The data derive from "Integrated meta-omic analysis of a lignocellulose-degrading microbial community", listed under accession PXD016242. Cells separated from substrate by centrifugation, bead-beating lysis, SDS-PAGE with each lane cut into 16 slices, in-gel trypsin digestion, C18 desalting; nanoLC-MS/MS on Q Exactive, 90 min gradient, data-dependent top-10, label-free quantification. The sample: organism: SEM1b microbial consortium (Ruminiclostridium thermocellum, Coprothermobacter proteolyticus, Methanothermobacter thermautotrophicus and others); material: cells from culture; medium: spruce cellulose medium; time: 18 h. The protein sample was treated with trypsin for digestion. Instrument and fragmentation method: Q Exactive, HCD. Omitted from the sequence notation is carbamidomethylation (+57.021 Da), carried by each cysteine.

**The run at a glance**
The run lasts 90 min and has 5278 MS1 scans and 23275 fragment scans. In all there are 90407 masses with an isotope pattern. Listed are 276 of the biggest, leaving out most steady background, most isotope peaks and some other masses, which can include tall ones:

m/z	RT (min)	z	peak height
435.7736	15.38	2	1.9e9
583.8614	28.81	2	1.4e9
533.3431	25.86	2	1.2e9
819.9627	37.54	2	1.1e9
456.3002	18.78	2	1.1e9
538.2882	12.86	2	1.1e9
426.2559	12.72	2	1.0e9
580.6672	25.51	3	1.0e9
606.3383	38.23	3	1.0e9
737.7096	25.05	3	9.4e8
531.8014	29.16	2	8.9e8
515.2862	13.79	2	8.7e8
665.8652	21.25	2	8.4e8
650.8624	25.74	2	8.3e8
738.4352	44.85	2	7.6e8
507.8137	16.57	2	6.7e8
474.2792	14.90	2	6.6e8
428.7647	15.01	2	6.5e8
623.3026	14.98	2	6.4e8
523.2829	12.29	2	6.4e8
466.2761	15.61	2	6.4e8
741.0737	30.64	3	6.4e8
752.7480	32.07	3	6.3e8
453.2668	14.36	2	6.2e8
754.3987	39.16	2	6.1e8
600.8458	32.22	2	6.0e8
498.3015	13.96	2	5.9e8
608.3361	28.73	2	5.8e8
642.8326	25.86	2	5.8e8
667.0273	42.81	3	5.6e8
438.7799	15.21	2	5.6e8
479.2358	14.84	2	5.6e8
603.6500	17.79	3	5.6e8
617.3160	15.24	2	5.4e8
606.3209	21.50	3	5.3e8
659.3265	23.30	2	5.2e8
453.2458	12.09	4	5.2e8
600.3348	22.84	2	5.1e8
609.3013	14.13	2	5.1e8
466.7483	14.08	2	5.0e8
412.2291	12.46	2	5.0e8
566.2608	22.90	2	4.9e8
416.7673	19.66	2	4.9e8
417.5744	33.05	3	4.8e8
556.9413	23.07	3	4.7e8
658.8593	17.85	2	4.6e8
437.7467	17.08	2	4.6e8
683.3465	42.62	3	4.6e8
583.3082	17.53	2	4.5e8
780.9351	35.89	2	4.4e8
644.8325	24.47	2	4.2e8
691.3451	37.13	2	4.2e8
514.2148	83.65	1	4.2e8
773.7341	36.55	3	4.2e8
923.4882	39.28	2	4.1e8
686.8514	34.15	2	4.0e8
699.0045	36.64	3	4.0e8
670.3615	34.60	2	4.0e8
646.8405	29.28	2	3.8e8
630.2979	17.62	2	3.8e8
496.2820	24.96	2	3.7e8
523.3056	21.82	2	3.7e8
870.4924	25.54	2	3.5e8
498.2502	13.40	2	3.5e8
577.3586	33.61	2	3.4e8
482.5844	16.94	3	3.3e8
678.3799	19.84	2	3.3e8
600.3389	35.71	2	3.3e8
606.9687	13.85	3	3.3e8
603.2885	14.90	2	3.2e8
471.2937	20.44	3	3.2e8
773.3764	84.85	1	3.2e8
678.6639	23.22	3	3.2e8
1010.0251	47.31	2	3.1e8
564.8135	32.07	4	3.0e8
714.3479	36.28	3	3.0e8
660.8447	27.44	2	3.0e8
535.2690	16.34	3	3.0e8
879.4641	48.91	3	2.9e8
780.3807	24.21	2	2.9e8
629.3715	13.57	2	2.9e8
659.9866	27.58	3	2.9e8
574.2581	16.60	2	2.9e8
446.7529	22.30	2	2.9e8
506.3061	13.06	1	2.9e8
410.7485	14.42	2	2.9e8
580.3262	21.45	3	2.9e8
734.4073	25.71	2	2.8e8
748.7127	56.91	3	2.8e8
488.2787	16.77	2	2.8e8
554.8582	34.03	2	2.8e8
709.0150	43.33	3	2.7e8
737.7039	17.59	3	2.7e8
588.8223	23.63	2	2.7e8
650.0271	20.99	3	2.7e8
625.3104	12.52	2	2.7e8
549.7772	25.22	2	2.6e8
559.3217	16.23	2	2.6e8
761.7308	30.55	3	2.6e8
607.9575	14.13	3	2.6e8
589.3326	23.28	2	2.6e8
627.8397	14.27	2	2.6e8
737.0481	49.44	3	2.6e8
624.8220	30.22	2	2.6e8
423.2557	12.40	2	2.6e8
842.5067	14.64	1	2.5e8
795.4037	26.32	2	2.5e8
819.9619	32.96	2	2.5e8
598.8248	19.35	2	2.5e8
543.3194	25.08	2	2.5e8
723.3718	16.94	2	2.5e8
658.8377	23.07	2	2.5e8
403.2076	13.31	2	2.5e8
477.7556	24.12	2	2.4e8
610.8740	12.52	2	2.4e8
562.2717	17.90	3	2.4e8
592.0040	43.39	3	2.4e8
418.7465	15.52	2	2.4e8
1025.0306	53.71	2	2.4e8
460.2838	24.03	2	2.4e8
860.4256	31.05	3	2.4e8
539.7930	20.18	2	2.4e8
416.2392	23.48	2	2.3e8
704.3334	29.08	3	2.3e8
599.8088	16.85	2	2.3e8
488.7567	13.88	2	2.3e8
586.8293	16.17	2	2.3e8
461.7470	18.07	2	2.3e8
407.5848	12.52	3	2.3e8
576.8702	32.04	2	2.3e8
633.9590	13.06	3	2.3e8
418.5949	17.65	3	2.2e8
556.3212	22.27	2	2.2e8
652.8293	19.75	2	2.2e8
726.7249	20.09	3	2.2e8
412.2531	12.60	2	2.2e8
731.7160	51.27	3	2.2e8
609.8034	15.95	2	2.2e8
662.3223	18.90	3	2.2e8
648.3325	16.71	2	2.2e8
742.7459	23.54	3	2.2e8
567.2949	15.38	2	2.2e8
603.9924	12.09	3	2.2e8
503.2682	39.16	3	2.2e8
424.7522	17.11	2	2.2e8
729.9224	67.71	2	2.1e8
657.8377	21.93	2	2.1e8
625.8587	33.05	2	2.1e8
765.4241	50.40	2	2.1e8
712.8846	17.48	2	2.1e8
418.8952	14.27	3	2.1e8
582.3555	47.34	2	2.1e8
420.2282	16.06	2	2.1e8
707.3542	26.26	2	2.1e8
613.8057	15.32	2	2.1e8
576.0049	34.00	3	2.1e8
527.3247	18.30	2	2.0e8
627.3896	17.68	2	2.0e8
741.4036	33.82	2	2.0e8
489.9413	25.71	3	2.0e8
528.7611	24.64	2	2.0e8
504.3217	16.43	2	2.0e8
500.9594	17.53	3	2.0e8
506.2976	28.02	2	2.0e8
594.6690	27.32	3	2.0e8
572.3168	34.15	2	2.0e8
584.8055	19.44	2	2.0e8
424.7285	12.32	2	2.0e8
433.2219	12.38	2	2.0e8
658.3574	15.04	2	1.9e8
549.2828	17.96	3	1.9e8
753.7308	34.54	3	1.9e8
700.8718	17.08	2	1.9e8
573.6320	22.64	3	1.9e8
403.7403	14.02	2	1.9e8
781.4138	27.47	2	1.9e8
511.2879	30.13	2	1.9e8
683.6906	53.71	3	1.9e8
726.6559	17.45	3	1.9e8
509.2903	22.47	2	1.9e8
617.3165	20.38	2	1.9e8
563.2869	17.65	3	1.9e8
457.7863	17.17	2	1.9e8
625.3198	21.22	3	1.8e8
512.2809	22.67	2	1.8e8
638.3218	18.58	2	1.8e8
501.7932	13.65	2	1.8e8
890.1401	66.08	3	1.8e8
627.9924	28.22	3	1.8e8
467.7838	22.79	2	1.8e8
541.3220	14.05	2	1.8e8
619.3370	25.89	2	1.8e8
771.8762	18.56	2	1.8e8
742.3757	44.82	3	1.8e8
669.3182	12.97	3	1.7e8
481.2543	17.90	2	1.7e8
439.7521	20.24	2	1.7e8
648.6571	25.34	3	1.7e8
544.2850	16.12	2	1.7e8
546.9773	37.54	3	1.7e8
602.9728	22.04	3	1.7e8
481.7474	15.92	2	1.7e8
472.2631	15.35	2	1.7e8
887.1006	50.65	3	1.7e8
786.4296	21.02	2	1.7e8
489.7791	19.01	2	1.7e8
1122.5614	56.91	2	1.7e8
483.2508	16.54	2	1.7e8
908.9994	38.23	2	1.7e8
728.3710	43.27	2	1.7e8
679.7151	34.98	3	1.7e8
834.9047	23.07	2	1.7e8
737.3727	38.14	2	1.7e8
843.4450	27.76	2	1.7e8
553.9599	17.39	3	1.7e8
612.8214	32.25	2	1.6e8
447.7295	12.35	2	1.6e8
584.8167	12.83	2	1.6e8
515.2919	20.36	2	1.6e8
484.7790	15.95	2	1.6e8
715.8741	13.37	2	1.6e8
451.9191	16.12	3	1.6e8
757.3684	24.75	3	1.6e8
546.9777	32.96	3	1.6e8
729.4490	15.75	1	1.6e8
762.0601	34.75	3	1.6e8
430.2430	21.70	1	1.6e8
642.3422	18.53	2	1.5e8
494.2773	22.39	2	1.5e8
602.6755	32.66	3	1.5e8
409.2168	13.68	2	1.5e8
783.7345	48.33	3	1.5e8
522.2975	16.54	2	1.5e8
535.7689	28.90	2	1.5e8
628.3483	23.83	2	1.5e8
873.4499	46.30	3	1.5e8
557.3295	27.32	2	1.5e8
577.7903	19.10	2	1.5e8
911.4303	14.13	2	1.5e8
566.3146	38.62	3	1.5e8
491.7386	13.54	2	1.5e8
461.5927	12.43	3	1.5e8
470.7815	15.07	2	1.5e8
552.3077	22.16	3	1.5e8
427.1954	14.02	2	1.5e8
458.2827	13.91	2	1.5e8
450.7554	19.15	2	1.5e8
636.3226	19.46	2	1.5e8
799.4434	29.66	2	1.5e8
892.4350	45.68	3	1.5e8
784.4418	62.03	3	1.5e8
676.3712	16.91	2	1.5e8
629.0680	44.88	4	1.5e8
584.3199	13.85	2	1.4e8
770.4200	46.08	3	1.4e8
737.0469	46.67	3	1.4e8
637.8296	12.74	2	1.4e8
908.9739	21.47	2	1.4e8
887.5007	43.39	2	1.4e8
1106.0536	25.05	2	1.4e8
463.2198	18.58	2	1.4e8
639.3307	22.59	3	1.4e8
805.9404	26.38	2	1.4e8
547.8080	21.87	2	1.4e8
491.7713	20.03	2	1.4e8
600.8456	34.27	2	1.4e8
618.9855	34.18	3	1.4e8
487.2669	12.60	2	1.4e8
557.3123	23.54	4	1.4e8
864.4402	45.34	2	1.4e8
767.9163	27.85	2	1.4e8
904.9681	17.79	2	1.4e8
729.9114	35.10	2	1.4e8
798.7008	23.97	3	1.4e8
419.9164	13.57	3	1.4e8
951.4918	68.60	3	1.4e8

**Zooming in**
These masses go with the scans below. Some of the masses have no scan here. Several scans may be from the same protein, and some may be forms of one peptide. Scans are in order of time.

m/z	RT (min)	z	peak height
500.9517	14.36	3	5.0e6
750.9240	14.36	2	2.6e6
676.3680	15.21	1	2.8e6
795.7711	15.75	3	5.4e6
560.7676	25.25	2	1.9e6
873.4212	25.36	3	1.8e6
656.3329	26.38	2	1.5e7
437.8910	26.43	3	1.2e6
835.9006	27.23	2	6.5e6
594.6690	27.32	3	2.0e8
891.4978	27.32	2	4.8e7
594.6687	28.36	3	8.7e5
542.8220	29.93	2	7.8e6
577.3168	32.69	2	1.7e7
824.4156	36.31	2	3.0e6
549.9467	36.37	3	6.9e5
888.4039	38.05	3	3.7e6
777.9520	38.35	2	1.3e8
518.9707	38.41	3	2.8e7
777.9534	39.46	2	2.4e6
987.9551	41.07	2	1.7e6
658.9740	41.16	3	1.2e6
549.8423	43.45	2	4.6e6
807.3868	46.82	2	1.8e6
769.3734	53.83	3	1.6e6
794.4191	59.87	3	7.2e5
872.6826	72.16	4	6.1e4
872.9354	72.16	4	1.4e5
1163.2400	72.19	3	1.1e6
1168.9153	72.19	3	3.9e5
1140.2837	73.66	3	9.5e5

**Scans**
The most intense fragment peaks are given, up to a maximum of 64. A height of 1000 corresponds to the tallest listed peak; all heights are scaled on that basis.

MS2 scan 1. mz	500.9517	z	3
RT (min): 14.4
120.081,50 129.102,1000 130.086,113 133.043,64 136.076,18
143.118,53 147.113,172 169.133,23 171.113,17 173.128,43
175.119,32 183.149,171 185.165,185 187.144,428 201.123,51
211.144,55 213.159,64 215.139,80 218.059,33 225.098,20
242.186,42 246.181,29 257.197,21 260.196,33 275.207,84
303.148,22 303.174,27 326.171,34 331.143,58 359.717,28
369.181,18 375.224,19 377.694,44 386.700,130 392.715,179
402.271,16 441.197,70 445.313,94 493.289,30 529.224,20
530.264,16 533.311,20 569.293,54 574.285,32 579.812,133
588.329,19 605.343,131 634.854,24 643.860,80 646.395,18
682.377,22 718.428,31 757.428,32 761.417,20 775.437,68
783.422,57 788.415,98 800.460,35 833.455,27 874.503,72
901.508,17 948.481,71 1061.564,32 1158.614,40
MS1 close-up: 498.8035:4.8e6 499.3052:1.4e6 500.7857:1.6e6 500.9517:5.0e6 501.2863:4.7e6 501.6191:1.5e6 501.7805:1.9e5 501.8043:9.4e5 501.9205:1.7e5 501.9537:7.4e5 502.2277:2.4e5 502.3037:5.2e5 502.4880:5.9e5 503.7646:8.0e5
Sequences that fit:
1) TLKPIDDLCGIKK [0.99]
Annotation: y1-H2O+ (129.10), a2+ (187.14), y1+ (147.11), y10++ (579.81), y5+ (605.34), y1-NH3+ (130.09), y4+ (445.31), y2+ (275.21), y11++ (643.86), b2+ (215.14), y8+ (948.48), PIDD internal (441.20), imm(C(cam)) (133.04), LCG internal (331.14), b7+ (783.42), y10+ (1158.61), PID internal (326.17), y9+ (1061.56), y6+ (718.43), y6++ (359.72), y7+ (833.46), y5++ (303.17), y11-H2O++ (634.85), y2-H2O+ (257.20)

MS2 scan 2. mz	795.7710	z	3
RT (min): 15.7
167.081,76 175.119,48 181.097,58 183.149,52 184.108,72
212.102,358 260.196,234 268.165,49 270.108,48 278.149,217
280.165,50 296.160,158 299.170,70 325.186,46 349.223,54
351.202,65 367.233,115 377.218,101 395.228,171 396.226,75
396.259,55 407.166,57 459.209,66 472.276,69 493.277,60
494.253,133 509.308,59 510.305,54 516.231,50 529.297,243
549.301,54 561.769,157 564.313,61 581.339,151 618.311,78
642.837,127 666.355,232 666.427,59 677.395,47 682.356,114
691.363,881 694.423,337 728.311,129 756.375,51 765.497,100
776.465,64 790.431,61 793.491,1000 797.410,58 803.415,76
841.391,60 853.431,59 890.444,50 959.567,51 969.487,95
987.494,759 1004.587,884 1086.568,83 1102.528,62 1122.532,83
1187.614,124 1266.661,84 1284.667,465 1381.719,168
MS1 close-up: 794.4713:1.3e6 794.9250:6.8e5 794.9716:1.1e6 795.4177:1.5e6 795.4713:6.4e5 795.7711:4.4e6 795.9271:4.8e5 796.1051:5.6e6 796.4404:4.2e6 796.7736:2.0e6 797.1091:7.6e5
Sequences that fit:
1) KGPINAIVPNPPTVPSHHGPDLK [0.99]
Annotation: b8+ (793.49), b10+ (1004.59), y13++ (691.36), y9+ (987.49), y12+ (1284.67), PN internal (212.10), b7+ (694.42), y5+ (529.30), y2+ (260.20), y6+ (666.36), PPT-H2O internal (278.15), PPTV internal (395.23), y13+ (1381.72), PPT internal (296.16), b6+ (581.34), y9++ (494.25), y12++ (642.84), y11+ (1187.61), y13-H2O++ (682.36), a8+ (765.50), y9-H2O+ (969.49), y12-H2O+ (1266.66), y10+ (1086.57), y7+ (803.42), PINA internal (396.23), PN-CO internal (184.11), INA internal (299.17), y4+ (472.28), PSHH internal (459.21), b8-NH3+ (776.47), b6-NH3+ (564.31), b5-NH3+ (493.28), PINAI internal (509.31), a7+ (666.43), HGPD internal (407.17), b4+ (396.26), b5+ (510.31), y8+ (890.44), PSHHG internal (516.23), GPI internal (268.17), GPD internal (270.11), b7-NH3+ (677.40), PIN internal (325.19)

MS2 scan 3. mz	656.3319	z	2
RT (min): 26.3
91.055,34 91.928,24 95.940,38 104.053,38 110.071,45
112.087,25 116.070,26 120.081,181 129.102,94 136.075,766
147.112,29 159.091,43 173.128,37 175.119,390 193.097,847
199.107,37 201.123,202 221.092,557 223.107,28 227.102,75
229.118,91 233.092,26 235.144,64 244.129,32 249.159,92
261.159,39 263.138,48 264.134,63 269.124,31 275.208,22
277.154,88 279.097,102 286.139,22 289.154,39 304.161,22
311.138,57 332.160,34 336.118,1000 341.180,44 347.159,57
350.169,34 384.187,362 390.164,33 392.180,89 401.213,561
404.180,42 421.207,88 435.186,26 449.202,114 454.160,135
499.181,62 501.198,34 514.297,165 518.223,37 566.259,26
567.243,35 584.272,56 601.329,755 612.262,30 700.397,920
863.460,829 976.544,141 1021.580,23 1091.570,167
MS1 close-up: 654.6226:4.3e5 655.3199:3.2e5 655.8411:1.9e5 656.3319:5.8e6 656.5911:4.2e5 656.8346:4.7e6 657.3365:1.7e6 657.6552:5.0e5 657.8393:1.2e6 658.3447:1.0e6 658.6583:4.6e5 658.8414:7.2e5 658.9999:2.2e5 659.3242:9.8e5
Sequences that fit:
1) GYDLYVSIPER [0.99]
Annotation: b3+ (336.12), y6+ (700.40), a2+ (193.10), y7+ (863.46), imm(Y) (136.08), y5+ (601.33), y3+ (401.21), b2+ (221.09), y1+ (175.12), y3-NH3+ (384.19), SI internal (201.12), y9+ (1091.57), y4+ (514.30), y8+ (976.54), b4+ (449.20), YD internal (279.10), LY-CO internal (249.16), DL internal (229.12), YDL internal (392.18), LY internal (277.15), a4+ (421.21), PE internal (227.10), YV-CO internal (235.14), a5+ (584.27), YV internal (263.14), SI-CO internal (173.13), PE-CO internal (199.11), YVS internal (350.17), YVS-H2O internal (332.16), b5+ (612.26), imm(R-NH3) (112.09), y2+ (304.16)

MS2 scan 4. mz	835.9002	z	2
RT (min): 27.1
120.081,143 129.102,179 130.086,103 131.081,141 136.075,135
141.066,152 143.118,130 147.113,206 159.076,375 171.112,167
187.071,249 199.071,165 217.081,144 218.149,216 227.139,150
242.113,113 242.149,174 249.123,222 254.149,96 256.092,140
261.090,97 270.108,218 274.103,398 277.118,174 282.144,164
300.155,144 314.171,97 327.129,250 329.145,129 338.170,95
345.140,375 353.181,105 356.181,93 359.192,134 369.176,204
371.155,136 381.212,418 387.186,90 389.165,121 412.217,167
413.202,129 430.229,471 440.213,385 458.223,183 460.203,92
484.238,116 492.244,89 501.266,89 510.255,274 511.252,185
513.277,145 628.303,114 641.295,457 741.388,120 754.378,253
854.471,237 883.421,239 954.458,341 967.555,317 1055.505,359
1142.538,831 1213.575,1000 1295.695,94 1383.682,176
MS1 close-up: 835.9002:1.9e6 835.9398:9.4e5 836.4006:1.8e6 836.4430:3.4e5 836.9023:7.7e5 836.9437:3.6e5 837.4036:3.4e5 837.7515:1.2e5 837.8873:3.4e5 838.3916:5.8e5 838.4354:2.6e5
Sequences that fit:
1) ASEGLASTAEIMEYAK [0.99]
Annotation: y11+ (1213.58), y10+ (1142.54), a5+ (430.23), y5+ (641.30), y3+ (381.21), SEG internal (274.10), b5-H2O+ (440.21), b4+ (345.14), b2+ (159.08), y9+ (1055.51), y8+ (954.46), y4+ (510.26), y6+ (754.38), b4-H2O+ (327.13), EG internal (187.07), y7+ (883.42), b3-H2O+ (270.11), y2+ (218.15), y1+ (147.11), b6-H2O+ (511.25), b5+ (458.22), y1-H2O+ (129.10), y13+ (1383.68), GLA internal (242.15), GL internal (171.11), SE-H2O internal (199.07), EGL-H2O internal (282.14), b2-H2O+ (141.07), SE internal (217.08), EGL internal (300.16), a2+ (131.08), SEG-H2O internal (256.09), imm(Y) (136.08), GL-CO internal (143.12), STAE internal (389.17), y1-NH3+ (130.09), ME internal (261.09), AEI internal (314.17), SEGL internal (387.19), y4-H2O+ (492.24)

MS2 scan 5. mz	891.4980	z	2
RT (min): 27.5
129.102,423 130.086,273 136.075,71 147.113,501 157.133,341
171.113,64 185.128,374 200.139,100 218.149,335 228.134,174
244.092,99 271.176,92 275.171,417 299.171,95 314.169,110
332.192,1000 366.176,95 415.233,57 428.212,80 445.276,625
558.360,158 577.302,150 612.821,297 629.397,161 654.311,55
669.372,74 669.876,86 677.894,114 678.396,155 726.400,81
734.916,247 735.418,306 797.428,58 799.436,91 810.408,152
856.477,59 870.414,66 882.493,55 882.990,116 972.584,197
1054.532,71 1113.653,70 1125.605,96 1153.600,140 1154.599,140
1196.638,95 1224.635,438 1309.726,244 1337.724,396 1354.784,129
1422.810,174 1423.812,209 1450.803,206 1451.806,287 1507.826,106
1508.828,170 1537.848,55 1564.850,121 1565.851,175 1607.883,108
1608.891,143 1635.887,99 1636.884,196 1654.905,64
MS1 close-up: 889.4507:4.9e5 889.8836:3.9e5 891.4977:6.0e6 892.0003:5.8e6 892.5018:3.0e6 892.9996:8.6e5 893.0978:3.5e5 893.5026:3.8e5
Sequences that fit:
1) ALENPERPFVAILGGAK [0.99]
Annotation: y4+ (332.19), y5+ (445.28), y1+ (147.11), b11+ (1224.64), y1-H2O+ (129.10), y3+ (275.17), b12+ (1337.72), b2+ (185.13), a2+ (157.13), y2+ (218.15), y14++ isotope (735.42), b11++ (612.82), y14-NH3+ (1451.81), y1-NH3+ (130.09), y14++ (734.92), a12+ (1309.73), a13+ isotope (1423.81), b13+ (1450.80), y10+ (972.58), b15+ isotope (1565.85), a13+ (1422.81), LGG internal (228.13), b14+ isotope (1508.83), y7+ (629.40), y6+ (558.36), y13++ isotope (678.40), b7+ (810.41), b10++ (577.30), a16+ isotope (1608.89), b10+ (1153.60), b10+ isotope (1154.60), y13+ (1354.78), b15+ (1564.85), p-NH3++ (882.99), y13++ (677.89), b3+ (314.17), a16+ (1607.88), b14+ (1507.83), y2-H2O+ (200.14), b16+ (1635.89), EN internal (244.09), a10+ (1125.61), LGGA internal (299.17), a11+ (1196.64), y15++ (799.44), y14-NH3++ (726.40), b4+ (428.21), b9+ (1054.53), VA internal (171.11), PFVA internal (415.23), b6+ (654.31), p-H2O++ (882.49)

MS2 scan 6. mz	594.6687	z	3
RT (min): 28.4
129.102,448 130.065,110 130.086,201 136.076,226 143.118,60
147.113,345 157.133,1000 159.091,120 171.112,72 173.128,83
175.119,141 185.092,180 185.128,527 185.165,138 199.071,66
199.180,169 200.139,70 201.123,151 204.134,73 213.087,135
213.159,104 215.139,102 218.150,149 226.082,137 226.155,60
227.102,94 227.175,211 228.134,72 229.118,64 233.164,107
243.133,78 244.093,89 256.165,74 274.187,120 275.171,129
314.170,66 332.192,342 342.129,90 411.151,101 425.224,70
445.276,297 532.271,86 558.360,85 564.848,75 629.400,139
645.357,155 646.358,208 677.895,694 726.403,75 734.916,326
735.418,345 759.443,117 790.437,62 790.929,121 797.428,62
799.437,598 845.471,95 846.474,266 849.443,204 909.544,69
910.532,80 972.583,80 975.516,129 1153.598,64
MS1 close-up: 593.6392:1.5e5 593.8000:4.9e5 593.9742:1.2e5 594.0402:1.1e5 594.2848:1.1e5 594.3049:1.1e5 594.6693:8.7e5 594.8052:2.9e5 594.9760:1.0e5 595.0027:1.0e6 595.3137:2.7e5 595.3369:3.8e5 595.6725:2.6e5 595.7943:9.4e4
The same neutral mass as scan 5, in a different charge state. The peaks in common include that scan's y4+, y5+, y6+, y7+, y10+, y13++, y14++ and y15++.
Sequences that fit:
1) ALENPERPFVAILGGAK [0.99]
Annotation: a2+ (157.13), y13++ (677.90), y15++ (799.44), b2+ (185.13), y1-H2O+ (129.10), y1+ (147.11), y14++ isotope (735.42), y4+ (332.19), y14++ (734.92), y5+ (445.28), IL internal (227.18), y1-NH3+ (130.09), IL-CO internal (199.18), y2-NH3+ (201.12), y2+ (218.15), y7+ (629.40), EN-H2O internal (226.08), y3+ (275.17), y15-NH3++ (790.93), LE-CO internal (215.14), PE internal (227.10), EN internal (244.09), y6+ (558.36), y10+ (972.58), LE internal (243.13), y11++ (564.85), y14-NH3++ (726.40), VA internal (171.11), LGG internal (228.13), y2-H2O+ (200.14), b3+ (314.17), b10+ (1153.60), y15-H2O++ (790.44), VA-CO internal (143.12)
Probably mixed in: DPESILEEVR [z=2] - y1+ (175.12), b2+ (213.09), y2+ (274.19), b3+ (342.13), y4+ (532.27), y5+ (645.36), y7+ (845.47)

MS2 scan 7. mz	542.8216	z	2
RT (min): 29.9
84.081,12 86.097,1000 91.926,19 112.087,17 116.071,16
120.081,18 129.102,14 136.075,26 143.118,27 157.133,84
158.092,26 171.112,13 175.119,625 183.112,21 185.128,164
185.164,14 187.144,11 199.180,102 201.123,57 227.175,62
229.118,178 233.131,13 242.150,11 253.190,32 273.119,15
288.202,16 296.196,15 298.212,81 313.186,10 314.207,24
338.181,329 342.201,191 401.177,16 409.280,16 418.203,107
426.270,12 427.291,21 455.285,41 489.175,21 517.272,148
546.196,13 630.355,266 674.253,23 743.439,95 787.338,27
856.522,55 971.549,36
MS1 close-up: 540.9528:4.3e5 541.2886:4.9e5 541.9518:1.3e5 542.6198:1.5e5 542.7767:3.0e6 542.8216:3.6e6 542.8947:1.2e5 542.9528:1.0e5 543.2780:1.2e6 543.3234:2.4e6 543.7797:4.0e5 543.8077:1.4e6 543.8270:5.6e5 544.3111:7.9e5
Sequences that fit: no reliable match

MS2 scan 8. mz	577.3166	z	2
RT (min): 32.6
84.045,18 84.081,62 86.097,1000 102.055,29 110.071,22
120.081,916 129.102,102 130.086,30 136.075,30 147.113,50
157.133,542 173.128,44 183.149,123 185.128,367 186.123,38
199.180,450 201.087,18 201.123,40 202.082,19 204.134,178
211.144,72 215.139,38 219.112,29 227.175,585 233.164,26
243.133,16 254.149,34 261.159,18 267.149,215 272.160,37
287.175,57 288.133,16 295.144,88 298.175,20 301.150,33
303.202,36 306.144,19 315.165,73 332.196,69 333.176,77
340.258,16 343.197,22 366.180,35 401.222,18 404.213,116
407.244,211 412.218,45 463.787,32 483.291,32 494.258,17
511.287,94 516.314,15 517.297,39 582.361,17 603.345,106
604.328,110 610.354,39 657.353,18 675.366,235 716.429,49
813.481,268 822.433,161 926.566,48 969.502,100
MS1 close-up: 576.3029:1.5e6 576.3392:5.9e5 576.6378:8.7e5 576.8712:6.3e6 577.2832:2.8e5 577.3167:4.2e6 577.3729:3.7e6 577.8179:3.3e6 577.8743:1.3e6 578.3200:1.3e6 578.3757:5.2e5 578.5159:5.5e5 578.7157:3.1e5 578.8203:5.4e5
Sequences that fit:
1) ALFFASLAEGK [0.99]
Annotation: imm(L/I) (86.10), imm(F) (120.08), a2+ (157.13), b2+ (185.13), y7+ (675.37), FF-CO internal (267.15), y2+ (204.13), y8+ (822.43), y4+ (404.21), y6+ (604.33), y1-H2O+ (129.10), y9+ (969.50), FF internal (295.14), y3+ (333.18), y3-H2O+ (315.17), b3+ (332.20), imm(K-NH3) (84.08), y1+ (147.11), SL-CO internal (173.13), SL internal (201.12), y5+ (517.30), y2-H2O+ (186.12), ASL internal (272.16), FFA internal (366.18), ASL-H2O internal (254.15), y1-NH3+ (130.09), FA internal (219.11), imm(E) (102.06), LF-CO internal (233.16), ASLA internal (343.20), FAS internal (306.14), AE internal (201.09), imm(E-H2O) (84.05), LF internal (261.16), y7-H2O+ (657.35), FAS-H2O internal (288.13)
Probably mixed in: LLLPISNVVGK [z=2] - b2+ (227.18), y3+ (303.20), b3+ (340.26), y5+ (516.31), y6+ (603.35), y7+ (716.43), y8+ (813.48), y9+ (926.57)

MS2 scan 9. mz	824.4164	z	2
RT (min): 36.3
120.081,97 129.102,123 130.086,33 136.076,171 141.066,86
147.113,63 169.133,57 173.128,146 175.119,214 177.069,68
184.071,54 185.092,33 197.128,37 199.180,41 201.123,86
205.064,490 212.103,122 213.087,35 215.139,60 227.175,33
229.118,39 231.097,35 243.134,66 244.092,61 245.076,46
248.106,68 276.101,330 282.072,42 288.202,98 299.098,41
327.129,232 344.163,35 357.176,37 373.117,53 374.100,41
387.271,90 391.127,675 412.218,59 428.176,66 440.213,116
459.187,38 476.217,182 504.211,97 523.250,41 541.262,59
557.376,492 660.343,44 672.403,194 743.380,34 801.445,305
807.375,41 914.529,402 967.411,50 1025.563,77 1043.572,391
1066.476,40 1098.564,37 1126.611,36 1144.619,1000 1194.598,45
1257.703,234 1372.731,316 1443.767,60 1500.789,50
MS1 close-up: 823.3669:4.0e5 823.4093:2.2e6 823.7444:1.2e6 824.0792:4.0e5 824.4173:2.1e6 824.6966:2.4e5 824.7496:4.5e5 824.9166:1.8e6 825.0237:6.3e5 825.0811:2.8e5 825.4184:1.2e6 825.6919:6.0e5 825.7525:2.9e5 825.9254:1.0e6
Sequences that fit:
1) M[Oxidation]GADITELEDGLVIR [0.99]
Annotation: y10+ (1144.62), b4+ (391.13), y5+ (557.38), b2+ (205.06), y8+ (914.53), y9+ (1043.57), b3+ (276.10), y12+ (1372.73), y7+ (801.45), y11+ (1257.70), b4-CH4SO+ (327.13), y1+ (175.12), y6+ (672.40), a5+ (476.22), b3-CH4SO+ (212.10), b5-CH4SO+ (440.21), y2+ (288.20), b5+ (504.21), y3+ (387.27), b2-CH4SO+ (141.07), DI-CO internal (201.12), y9-H2O+ (1025.56), a3+ (248.11), a2+ (177.07), EL internal (243.13), GAD internal (244.09), IT internal (215.14), y13+ (1443.77), b6-CH4SO+ (541.26), b4-H2O+ (373.12), y14+ (1500.79), ED internal (245.08), DI internal (229.12), GADI internal (357.18), IT-H2O internal (197.13), y10-H2O+ (1126.61), TE-H2O internal (213.09), TE internal (231.10)

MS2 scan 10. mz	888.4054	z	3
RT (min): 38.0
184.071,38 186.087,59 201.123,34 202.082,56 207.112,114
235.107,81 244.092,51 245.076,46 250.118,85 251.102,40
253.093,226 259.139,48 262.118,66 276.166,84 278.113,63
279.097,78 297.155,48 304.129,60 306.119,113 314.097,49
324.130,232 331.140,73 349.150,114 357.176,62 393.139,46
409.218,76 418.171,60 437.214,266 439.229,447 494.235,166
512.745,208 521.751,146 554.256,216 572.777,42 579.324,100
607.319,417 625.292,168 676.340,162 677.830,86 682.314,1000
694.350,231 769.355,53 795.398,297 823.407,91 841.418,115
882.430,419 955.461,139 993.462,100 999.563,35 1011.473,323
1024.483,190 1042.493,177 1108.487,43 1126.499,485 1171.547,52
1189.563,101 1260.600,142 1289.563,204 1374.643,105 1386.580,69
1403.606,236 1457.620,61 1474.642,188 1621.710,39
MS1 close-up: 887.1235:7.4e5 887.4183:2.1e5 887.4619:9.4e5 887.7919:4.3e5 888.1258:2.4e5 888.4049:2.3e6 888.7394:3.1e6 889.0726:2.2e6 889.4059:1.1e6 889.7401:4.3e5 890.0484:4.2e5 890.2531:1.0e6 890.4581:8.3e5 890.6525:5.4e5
Sequences that fit:
1) HDAIGLSFNSFANYDESLGADYTR [0.99]
Annotation: y6+ (682.31), y10+ (1126.50), y3+ (439.23), y8+ (882.43), b6+ (607.32), y9+ (1011.47), y7+ (795.40), b4+ (437.21), y12+ (1403.61), b3+ (324.13), b7+ (694.35), b2+ (253.09), y4+ (554.26), b10-H2O++ (512.75), y11+ (1289.56), b10-H2O+ (1024.48), y13+ (1474.64), b10+ (1042.49), y5+ (625.29), b5+ (494.24), b7-H2O+ (676.34), b10++ (521.75), b12+ (1260.60), b9+ (955.46), b8+ (841.42), SFN internal (349.15), SF-CO internal (207.11), b3-H2O+ (306.12), b13+ (1374.64), b11+ (1189.56), a6+ (579.32), y9-H2O+ (993.46), b8-H2O+ (823.41), NY-CO internal (250.12), y2+ (276.17), SF internal (235.11), YD internal (279.10), a4+ (409.22), SFN-H2O internal (331.14), y12-NH3+ (1386.58), FN internal (262.12), NY internal (278.11), DAIG internal (357.18), y13-NH3+ (1457.62), AN internal (186.09), NS internal (202.08), b14++ (769.36), b11-H2O+ (1171.55), GAD internal (244.09), y2-NH3+ (259.14), DE internal (245.08), NYD internal (393.14), y10-H2O+ (1108.49), YD-CO internal (251.10), y14+ (1621.71), NS-H2O internal (184.07), LS internal (201.12)

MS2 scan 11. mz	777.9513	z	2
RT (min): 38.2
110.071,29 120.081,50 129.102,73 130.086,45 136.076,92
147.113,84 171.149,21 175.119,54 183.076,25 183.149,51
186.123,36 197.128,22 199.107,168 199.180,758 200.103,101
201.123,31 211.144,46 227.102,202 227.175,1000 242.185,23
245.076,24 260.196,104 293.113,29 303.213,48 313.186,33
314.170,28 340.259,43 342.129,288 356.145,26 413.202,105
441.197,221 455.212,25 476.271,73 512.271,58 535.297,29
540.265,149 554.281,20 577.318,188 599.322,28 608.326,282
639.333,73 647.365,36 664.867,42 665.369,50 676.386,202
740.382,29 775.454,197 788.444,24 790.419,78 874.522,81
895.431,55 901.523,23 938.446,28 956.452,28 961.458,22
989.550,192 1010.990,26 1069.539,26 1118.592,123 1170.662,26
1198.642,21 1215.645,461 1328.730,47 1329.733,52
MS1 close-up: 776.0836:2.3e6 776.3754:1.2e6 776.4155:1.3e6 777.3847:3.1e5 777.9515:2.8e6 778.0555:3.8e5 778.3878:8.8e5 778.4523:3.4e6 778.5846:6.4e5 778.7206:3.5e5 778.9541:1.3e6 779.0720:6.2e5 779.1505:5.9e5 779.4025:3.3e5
Sequences that fit: unassigned

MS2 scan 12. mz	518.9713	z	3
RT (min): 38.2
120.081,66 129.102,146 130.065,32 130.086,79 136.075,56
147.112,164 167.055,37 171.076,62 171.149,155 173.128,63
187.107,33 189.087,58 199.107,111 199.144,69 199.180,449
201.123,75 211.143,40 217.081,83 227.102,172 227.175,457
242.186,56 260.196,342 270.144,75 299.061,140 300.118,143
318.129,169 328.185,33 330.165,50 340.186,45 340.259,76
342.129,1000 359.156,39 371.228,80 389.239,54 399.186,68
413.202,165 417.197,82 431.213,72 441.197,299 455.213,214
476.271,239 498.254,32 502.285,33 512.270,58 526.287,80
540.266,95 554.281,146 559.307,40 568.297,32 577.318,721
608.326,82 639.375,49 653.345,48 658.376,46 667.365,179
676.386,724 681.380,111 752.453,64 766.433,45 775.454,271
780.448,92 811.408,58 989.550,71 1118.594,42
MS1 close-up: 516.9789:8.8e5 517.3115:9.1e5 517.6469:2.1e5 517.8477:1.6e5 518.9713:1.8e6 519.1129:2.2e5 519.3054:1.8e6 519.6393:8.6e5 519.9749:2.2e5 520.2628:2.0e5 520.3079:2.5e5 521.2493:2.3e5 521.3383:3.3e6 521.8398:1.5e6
Sequences that fit: unidentified

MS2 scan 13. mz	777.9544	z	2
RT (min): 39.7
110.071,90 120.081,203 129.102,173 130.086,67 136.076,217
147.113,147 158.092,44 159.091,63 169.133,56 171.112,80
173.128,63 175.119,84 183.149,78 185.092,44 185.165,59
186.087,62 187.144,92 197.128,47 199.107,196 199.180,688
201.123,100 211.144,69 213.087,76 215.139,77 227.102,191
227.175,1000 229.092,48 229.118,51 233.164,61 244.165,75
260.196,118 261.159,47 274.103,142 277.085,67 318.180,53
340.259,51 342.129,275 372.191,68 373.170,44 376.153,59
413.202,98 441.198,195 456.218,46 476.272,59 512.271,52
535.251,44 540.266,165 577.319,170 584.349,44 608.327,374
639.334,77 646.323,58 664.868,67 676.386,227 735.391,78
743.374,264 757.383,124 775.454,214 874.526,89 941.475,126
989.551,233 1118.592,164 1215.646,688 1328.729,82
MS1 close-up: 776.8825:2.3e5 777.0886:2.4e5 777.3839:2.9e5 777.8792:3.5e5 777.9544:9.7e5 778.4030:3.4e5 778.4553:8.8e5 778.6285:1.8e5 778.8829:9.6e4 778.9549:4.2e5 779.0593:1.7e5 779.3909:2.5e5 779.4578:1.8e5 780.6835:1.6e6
Sequences that fit: unidentified

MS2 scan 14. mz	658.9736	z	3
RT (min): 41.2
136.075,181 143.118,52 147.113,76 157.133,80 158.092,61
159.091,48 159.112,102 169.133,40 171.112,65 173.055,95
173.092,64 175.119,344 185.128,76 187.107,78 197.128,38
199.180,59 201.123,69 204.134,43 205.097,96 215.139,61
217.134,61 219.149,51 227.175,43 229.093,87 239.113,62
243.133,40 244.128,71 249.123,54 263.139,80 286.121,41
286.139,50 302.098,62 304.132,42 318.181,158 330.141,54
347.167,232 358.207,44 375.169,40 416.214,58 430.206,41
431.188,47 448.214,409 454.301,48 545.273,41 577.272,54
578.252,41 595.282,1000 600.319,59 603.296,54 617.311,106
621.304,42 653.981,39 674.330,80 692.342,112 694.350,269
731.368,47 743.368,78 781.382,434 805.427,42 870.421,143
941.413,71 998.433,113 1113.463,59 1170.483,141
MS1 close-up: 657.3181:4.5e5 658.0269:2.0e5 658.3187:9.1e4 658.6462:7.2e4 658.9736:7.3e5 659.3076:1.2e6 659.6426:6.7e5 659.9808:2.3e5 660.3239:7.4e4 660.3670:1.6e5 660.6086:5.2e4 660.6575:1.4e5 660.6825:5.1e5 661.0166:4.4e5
Sequences that fit:
1) FGIMTAALGDGCSVFTGDR [0.99]
Annotation: y5+ (595.28), y7+ (781.38), y4+ (448.21), y1+ (175.12), y6+ (694.35), y3+ (347.17), b3+ (318.18), y11+ (1170.48), y9+ (998.43), b7+ (692.34), SV-CO internal (159.11), b2+ (205.10), GD internal (173.06), b7-H2O+ (674.33), AL-CO internal (157.13), SV internal (187.11), AL internal (185.13), y8+ (941.41), TAA internal (244.13), GI internal (171.11), TA internal (173.09), y1-NH3+ (158.09), y10+ (1113.46), y5-H2O+ (577.27), b6-H2O+ (603.30), FT internal (249.12), y3-NH3+ (330.14), GI-CO internal (143.12), LGD internal (286.14), y4-NH3+ (431.19), MTA internal (304.13), b8+ (805.43), b6+ (621.30), MTA-H2O internal (286.12), y5-NH3+ (578.25), y4-H2O+ (430.21), MTAA internal (375.17)

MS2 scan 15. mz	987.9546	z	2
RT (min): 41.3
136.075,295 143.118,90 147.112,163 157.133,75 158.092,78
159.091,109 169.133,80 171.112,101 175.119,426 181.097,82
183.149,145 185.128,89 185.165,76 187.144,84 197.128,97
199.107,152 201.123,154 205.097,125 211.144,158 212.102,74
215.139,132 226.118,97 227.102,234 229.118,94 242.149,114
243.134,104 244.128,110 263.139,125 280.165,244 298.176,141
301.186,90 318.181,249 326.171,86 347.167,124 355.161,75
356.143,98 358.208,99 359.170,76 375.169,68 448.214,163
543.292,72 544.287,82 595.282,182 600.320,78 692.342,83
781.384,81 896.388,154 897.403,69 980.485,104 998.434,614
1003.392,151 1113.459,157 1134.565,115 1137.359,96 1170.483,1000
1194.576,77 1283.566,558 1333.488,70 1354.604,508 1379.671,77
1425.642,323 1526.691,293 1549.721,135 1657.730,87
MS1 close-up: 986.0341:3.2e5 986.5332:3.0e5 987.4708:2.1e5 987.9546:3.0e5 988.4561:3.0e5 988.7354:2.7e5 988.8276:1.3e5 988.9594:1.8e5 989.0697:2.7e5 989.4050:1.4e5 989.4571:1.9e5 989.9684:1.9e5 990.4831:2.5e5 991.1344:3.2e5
Same neutral mass as scan 14, in a different charge state and at about the same time. The peaks in common include scan 14's y1+, y3+, y4+, y5+, y7+, y9+, y10+ and y11+.
Sequences that fit:
1) FGIMTAALGDGCSVFTGDR [0.99]
Annotation: y11+ (1170.48), y9+ (998.43), y12+ (1283.57), y13+ (1354.60), y1+ (175.12), y14+ (1425.64), y15+ (1526.69), b3+ (318.18), y5+ (595.28), y4+ (448.21), y10+ (1113.46), b2+ (205.10), y3+ (347.17), ALG internal (242.15), TAA internal (244.13), GI internal (171.11), TAA-H2O internal (226.12), GI-CO internal (143.12), AL internal (185.13), y16+ (1657.73), b7+ (692.34), y7+ (781.38), y1-NH3+ (158.09), AL-CO internal (157.13), MTAA internal (375.17)

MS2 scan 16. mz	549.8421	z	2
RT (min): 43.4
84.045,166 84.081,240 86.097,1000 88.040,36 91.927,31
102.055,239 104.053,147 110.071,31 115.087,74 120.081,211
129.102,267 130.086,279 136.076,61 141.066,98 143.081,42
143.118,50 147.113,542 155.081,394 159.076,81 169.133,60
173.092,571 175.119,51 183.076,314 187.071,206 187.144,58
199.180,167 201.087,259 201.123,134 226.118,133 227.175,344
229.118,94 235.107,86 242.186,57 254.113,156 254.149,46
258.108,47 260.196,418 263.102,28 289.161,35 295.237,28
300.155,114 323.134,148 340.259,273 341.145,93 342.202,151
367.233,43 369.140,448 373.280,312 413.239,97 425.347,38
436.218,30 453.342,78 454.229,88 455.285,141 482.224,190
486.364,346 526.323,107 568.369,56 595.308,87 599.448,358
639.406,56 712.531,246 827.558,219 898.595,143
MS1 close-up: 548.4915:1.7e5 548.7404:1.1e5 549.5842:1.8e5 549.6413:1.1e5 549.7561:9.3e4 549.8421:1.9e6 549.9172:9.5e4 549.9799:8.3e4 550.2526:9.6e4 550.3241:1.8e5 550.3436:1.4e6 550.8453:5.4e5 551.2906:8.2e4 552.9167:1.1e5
Sequences that fit:
1) EAADLLLLLK [0.99]
Annotation: imm(L/I) (86.10), a2+ (173.09), y1+ (147.11), b4-H2O+ (369.14), y2+ (260.20), y5+ (599.45), y4+ (486.36), LL internal (227.18), b2-H2O+ (183.08), y3+ (373.28), y1-NH3+ (130.09), LLL internal (340.26), y1-H2O+ (129.10), b2+ (201.09), y6+ (712.53), imm(K-NH3) (84.08), a1+ (102.06), y7+ (827.56), AD internal (187.07), b5-H2O+ (482.22), LL-CO internal (199.18), imm(E-H2O) (84.05), b3-H2O+ (254.11), DLL internal (342.20), y8+ (898.60), DLLL internal (455.29), DL-CO internal (201.12), ADL internal (300.16), ADLL internal (413.24), DL internal (229.12), b6-H2O+ (595.31), AD-CO internal (159.08), LLLL internal (453.34), AA-CO internal (115.09), y2-H2O+ (242.19), AAD internal (258.11), AA internal (143.08), imm(D) (88.04)

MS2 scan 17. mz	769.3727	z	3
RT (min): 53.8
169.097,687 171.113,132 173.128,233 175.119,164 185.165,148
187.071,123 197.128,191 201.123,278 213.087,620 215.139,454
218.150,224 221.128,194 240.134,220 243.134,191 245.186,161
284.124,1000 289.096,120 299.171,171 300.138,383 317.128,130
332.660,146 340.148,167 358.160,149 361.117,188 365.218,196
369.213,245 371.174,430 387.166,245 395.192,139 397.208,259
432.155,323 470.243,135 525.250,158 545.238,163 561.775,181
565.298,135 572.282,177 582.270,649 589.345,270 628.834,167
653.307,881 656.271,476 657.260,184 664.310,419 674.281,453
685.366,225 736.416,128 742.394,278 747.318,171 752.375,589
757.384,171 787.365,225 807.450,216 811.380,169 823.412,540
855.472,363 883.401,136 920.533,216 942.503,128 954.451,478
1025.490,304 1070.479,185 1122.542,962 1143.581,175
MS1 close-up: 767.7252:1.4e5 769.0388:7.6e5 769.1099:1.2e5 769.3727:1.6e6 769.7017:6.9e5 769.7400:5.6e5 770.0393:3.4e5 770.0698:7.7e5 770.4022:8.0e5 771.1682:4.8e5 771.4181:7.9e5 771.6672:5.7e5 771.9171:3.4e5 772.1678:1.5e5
Sequences that fit:
1) EIDMNAIPDALPAMAVAGCFAK picked at isotope +1 [0.99]
Annotation: PDA internal (284.12), y11+ (1122.54), y6+ (653.31), PA internal (169.10), y5+ (582.27), PD internal (213.09), y7+ (752.38), y8+ (823.41), y9+ (954.45), b6-H2O+ (656.27), a2+ (215.14), b6+ (674.28), PAMA internal (371.17), PAM internal (300.14), DMNA internal (432.16), y10+ (1025.49), y2-NH3+ (201.12), AIPD internal (397.21), b7+ (787.37), y2+ (218.15), y3+ (365.22), b2+ (243.13), DMN internal (361.12), b10+ (1070.48), b6-NH3+ (657.26), y11++ (561.78), NAI internal (299.17), b3-H2O+ (340.15), y4+ (525.25), b3+ (358.16), PAMAV internal (470.24), PDALPA internal (565.30), AV internal (171.11), MNA internal (317.13), DA internal (187.07), AGC internal (289.10)

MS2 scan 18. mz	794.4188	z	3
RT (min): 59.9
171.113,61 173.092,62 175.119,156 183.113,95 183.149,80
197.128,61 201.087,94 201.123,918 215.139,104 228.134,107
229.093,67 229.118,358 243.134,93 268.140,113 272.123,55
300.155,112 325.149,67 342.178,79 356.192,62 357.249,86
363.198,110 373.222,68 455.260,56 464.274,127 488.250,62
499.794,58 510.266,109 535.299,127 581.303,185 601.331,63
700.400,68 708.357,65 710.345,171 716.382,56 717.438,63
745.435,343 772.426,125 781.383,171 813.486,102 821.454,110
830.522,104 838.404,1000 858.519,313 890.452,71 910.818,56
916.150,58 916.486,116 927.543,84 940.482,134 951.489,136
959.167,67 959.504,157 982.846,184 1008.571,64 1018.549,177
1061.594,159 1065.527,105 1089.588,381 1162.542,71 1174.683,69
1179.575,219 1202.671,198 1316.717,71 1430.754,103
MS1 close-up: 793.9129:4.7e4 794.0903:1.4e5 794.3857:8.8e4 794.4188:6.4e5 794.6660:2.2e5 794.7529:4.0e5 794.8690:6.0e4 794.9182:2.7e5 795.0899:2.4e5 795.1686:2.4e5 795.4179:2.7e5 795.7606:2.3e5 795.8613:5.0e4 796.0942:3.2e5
Sequences that fit:
1) [Gln->pyro-Glu]-QRPLGPLLCAINNLGAEAFSTR [0.99]
Annotation: y8+ (838.40), b10+ (1089.59), b7+ (745.44), b8+ (858.52), y11+ (1179.58), b11+ (1202.67), y5+ (581.30), b9+ (1018.55), y6+ (710.35), y7+ (781.38), a10+ (1061.59), y1+ (175.12), y9+ (951.49), b5+ (535.30), b14++ (772.43), b2+ (268.14), y3+ (363.20), y4+ (510.27), IN internal (228.13), y10+ (1065.53), a8+ (830.52), b13+ (1430.75), AE internal (201.09), INN internal (342.18), y11-NH3+ (1162.54), b12+ (1316.72), a11+ (1174.68), b7++ (373.22), NN internal (229.09), a7+ (717.44), AE-CO internal (173.09), NLGA internal (356.19), LG internal (171.11), INNL internal (455.26), AEA internal (272.12)

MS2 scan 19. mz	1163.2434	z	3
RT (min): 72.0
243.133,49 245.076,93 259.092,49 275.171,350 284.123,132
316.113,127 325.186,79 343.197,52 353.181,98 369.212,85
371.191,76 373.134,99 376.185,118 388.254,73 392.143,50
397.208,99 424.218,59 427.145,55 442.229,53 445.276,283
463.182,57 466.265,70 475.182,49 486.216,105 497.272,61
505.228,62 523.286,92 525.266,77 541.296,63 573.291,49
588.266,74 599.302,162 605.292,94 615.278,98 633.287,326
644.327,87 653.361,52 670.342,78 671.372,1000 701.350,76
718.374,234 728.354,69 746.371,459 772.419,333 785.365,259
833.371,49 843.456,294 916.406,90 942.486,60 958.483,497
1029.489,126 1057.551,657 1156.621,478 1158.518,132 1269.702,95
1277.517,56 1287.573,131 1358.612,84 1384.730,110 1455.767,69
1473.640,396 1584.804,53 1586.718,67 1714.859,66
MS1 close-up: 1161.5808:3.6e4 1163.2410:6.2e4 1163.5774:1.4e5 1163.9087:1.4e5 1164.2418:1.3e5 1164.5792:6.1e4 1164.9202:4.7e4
Sequences that fit:
1) LFDEAGIPVSGTVEDMLEEADIVVDATPEGIGAK [0.99]
Annotation: y7+ (671.37), y11+ (1057.55), y10+ (958.48), y12+ (1156.62), b7+ (746.37), y3+ (275.17), y8+ (772.42), b6+ (633.29), y9+ (843.46), y5+ (445.28), a7+ (718.37), PEG internal (284.12), DEA internal (316.11), b3+ (376.19), y14+ (1384.73), PEGI internal (397.21), DEAG internal (373.13), b6-H2O+ (615.28), y13+ (1269.70), a6+ (605.29), DE internal (245.08), PEGIGA internal (525.27), EAGI internal (371.19), y4+ (388.25), b7-H2O+ (728.35), y15+ (1455.77), PVSGTV internal (541.30), b4+ (505.23), b9+ (942.49), FDEA internal (463.18), y16+ (1584.80), PVSGT internal (442.23), y7-H2O+ (653.36), FDE internal (392.14), VEDM internal (475.18), LE internal (243.13), EE internal (259.09)

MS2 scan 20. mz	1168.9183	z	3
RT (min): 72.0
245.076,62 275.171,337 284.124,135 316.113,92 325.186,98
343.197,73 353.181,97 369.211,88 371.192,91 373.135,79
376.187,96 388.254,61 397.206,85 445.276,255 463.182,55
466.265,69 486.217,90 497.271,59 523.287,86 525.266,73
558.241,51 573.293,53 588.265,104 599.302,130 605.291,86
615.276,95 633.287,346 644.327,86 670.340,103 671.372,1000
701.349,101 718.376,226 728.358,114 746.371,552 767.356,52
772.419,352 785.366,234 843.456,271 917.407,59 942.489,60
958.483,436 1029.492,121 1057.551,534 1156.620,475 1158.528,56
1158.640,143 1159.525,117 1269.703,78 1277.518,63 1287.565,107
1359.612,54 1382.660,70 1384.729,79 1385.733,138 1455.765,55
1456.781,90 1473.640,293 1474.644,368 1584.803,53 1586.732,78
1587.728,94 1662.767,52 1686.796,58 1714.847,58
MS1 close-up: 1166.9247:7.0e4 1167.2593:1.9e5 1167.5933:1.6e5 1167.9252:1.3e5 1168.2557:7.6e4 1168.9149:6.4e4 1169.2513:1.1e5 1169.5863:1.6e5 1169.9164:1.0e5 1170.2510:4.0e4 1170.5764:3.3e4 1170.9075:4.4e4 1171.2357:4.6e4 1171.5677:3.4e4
Sequences that fit:
1) LFDEAGIPVSGTVEDM[Oxidation]LEEADIVVDATPEGIGAK picked at isotope +1 [0.90]
Annotation: y7+ (671.37), b7+ (746.37), y11+ (1057.55), y12+ (1156.62), y10+ (958.48), y8+ (772.42), b6+ (633.29), y3+ (275.17), y9+ (843.46), y5+ (445.28), a7+ (718.38), y14+ isotope (1385.73), PEG internal (284.12), b7-H2O+ (728.36), b3+ (376.19), b6-H2O+ (615.28), DEA internal (316.11), EAGI internal (371.19), a6+ (605.29), PEGI internal (397.21), y14+ (1384.73), DEAG internal (373.14), y13+ (1269.70), PEGIGA internal (525.27), DE internal (245.08), y4+ (388.25), b9+ (942.49), y33-H2O++ (1686.80), y15+ (1455.77), FDEA internal (463.18), y16+ (1584.80)

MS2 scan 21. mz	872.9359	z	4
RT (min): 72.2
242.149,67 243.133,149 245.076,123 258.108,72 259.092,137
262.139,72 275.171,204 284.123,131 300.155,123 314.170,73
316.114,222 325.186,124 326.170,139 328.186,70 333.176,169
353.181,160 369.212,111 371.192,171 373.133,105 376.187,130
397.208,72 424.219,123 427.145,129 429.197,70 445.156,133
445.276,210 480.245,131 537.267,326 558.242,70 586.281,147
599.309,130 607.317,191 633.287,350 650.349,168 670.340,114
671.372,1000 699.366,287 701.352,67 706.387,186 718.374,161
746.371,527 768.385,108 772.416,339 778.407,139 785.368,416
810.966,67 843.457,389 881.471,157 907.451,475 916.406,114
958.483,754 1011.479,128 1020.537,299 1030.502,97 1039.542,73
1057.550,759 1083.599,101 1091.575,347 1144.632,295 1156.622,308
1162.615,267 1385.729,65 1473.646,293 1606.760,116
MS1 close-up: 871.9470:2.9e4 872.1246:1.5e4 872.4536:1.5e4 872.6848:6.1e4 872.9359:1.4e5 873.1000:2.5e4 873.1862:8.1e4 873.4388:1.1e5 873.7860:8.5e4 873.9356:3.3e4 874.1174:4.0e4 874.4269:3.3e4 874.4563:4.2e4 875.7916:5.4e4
Sequences that fit:
1) LFDEAGIPVSGTVEDMLEEADIVVDATPEGIGAK picked at isotope +1 [0.90]
Annotation: y7+ (671.37), y11+ (1057.55), y10+ (958.48), b7+ (746.37), y9+ (843.46), b6+ (633.29), y8+ (772.42), y12+ (1156.62), DEA internal (316.11), y5+ (445.28), y3+ (275.17), EAGI internal (371.19), a7+ (718.37), EEAD internal (445.16), PEG internal (284.12), b3+ (376.19), ADI internal (300.16), DEAG internal (373.13), y11-H2O+ (1039.54), VVD internal (314.17), PEGI internal (397.21), EAG internal (258.11), EADI internal (429.20), DIV internal (328.19), AGI internal (242.15)

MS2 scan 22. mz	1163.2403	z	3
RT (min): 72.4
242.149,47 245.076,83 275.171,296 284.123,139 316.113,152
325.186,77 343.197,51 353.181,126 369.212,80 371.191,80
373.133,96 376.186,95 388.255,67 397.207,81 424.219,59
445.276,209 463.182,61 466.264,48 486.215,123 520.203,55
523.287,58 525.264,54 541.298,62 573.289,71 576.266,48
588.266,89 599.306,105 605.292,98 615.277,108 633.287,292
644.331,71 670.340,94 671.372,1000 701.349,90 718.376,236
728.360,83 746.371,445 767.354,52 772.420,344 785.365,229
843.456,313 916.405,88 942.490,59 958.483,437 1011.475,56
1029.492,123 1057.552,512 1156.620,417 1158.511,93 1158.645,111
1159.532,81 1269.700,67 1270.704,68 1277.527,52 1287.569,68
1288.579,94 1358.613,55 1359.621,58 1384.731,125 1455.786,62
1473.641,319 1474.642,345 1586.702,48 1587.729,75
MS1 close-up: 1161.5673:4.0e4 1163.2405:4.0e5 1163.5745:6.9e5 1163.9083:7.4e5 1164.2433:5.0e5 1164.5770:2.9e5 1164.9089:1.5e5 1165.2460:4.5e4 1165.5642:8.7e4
The same precursor as scan 19 and at about the same time. Shared peaks include that scan's y7+, y8+, y9+, y10+, y11+, y12+, y13+ and y14+.
Sequences that fit:
1) LFDEAGIPVSGTVEDMLEEADIVVDATPEGIGAK [0.99]
Annotation: y7+ (671.37), y11+ (1057.55), b7+ (746.37), y10+ (958.48), y12+ (1156.62), y8+ (772.42), y9+ (843.46), y3+ (275.17), b6+ (633.29), a7+ (718.38), y5+ (445.28), DEA internal (316.11), PEG internal (284.12), y14+ (1384.73), b6-H2O+ (615.28), a6+ (605.29), DEAG internal (373.13), b3+ (376.19), b7-H2O+ (728.36), DE internal (245.08), PEGI internal (397.21), EAGI internal (371.19), y13+ isotope (1270.70), y4+ (388.26), y13+ (1269.70), PVSGTV internal (541.30), FDEA internal (463.18), b9+ (942.49), PEGIGA internal (525.26), b5+ (576.27), AGI internal (242.15)

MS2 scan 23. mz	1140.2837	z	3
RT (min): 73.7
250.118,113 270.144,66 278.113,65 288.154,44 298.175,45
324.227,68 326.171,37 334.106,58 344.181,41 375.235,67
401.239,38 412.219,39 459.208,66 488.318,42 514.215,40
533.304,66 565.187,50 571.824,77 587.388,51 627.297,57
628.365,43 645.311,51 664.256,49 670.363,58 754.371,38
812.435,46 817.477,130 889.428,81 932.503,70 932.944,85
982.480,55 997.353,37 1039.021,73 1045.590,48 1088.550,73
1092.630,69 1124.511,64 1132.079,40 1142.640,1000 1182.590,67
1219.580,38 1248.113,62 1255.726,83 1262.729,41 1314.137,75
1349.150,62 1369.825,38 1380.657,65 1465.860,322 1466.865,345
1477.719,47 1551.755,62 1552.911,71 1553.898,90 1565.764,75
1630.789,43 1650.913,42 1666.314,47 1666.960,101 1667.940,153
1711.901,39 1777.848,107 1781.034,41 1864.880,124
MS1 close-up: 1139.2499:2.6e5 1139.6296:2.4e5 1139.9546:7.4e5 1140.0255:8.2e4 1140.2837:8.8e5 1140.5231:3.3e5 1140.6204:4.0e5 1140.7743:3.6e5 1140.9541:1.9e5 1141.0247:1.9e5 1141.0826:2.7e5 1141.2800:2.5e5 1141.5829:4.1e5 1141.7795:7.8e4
Sequences that fit:
1) TEIDSVTSQYLSSILIN[Deamidated]SPLIPLDTEVIVTR picked at isotope +1 [0.65]
2) TEIDSVTSQYLSSILINSPLIPLDTEVIVTR picked at isotope +2 [0.20]
Annotation (top candidate): y10+ (1142.64), y13+ isotope (1466.87), y13+ (1465.86), y7+ (817.48), y11+ (1255.73), y10++ (571.82), y8+ (932.50), PLI internal (324.23), y3+ (375.24), b4+ (459.21), SVT-H2O internal (270.14), b10+ (1124.51), b6-H2O+ (627.30), b6+ (645.31), y5+ (587.39), y9+ (1045.59), SPL internal (298.18), SVT internal (288.15), y11++ (628.37), y4+ (488.32), b3+ (344.18), b11-H2O+ (1219.58), LSSI internal (401.24), b3-H2O+ (326.17)

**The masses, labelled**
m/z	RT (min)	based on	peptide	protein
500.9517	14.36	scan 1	TLKPIDDLCGIKK	gap
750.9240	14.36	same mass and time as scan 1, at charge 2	TLKPIDDLCGIKK	gap
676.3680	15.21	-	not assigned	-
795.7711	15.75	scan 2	KGPINAIVPNPPTVPSHHGPDLK	gap
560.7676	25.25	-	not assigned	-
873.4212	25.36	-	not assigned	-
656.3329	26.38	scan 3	GYDLYVSIPER	gap
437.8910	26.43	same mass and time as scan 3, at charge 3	GYDLYVSIPER	gap
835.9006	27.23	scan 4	ASEGLASTAEIMEYAK	gap
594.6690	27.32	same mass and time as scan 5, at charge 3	ALENPERPFVAILGGAK	pgk
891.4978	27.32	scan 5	ALENPERPFVAILGGAK	pgk
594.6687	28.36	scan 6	ALENPERPFVAILGGAK	pgk
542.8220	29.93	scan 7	not assigned	-
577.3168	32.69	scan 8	ALFFASLAEGK	aroA
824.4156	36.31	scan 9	M[Oxidation]GADITELEDGLVIR	aroA
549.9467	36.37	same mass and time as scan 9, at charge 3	M[Oxidation]GADITELEDGLVIR	aroA
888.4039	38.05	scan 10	HDAIGLSFNSFANYDESLGADYTR	gap
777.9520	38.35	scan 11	not assigned	-
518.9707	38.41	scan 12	not assigned	-
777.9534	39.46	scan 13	not assigned	-
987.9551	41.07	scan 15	FGIMTAALGDGCSVFTGDR	aroA
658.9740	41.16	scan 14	FGIMTAALGDGCSVFTGDR	aroA
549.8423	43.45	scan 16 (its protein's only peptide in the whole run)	EAADLLLLLK	Tetratricopeptide TPR_1 repeat-containing protein (A3DF86) (rests on one peptide)
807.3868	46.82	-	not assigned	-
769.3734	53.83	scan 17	EIDMNAIPDALPAMAVAGCFAK picked at isotope +1	aroA
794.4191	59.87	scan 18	[Gln->pyro-Glu]-QRPLGPLLCAINNLGAEAFSTR	aroA
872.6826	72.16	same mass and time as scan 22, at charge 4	LFDEAGIPVSGTVEDMLEEADIVVDATPEGIGAK	gap
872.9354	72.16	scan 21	LFDEAGIPVSGTVEDMLEEADIVVDATPEGIGAK picked at isotope +1	gap
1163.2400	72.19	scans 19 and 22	LFDEAGIPVSGTVEDMLEEADIVVDATPEGIGAK	gap
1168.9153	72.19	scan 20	LFDEAGIPVSGTVEDM[Oxidation]LEEADIVVDATPEGIGAK picked at isotope +1	gap
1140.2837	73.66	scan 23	TEIDSVTSQYLSSILIN[Deamidated]SPLIPLDTEVIVTR picked at isotope +1 (uncertain)	aroA

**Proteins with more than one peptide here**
- Scans 1, 2, 3, 4, 10, 19, 20, 21 and 22: 6 peptides of Glyceraldehyde-3-phosphate dehydrogenase (gap, A0A7J4MUU4, Methanothermobacter thermautotrophicus). These scans cover residues 47-57, 60-93, 113-136, 148-160, 177-199 and 252-267 of its 337 residues.
- Scans 8, 9, 14, 15, 17, 18 and 23: 6 peptides of 3-phosphoshikimate 1-carboxyvinyltransferase (aroA, A3DK03, Acetivibrio thermocellus). These scans cover residues 26-36, 96-114, 118-139, 157-187, 297-318 and 347-361 of its 423 residues.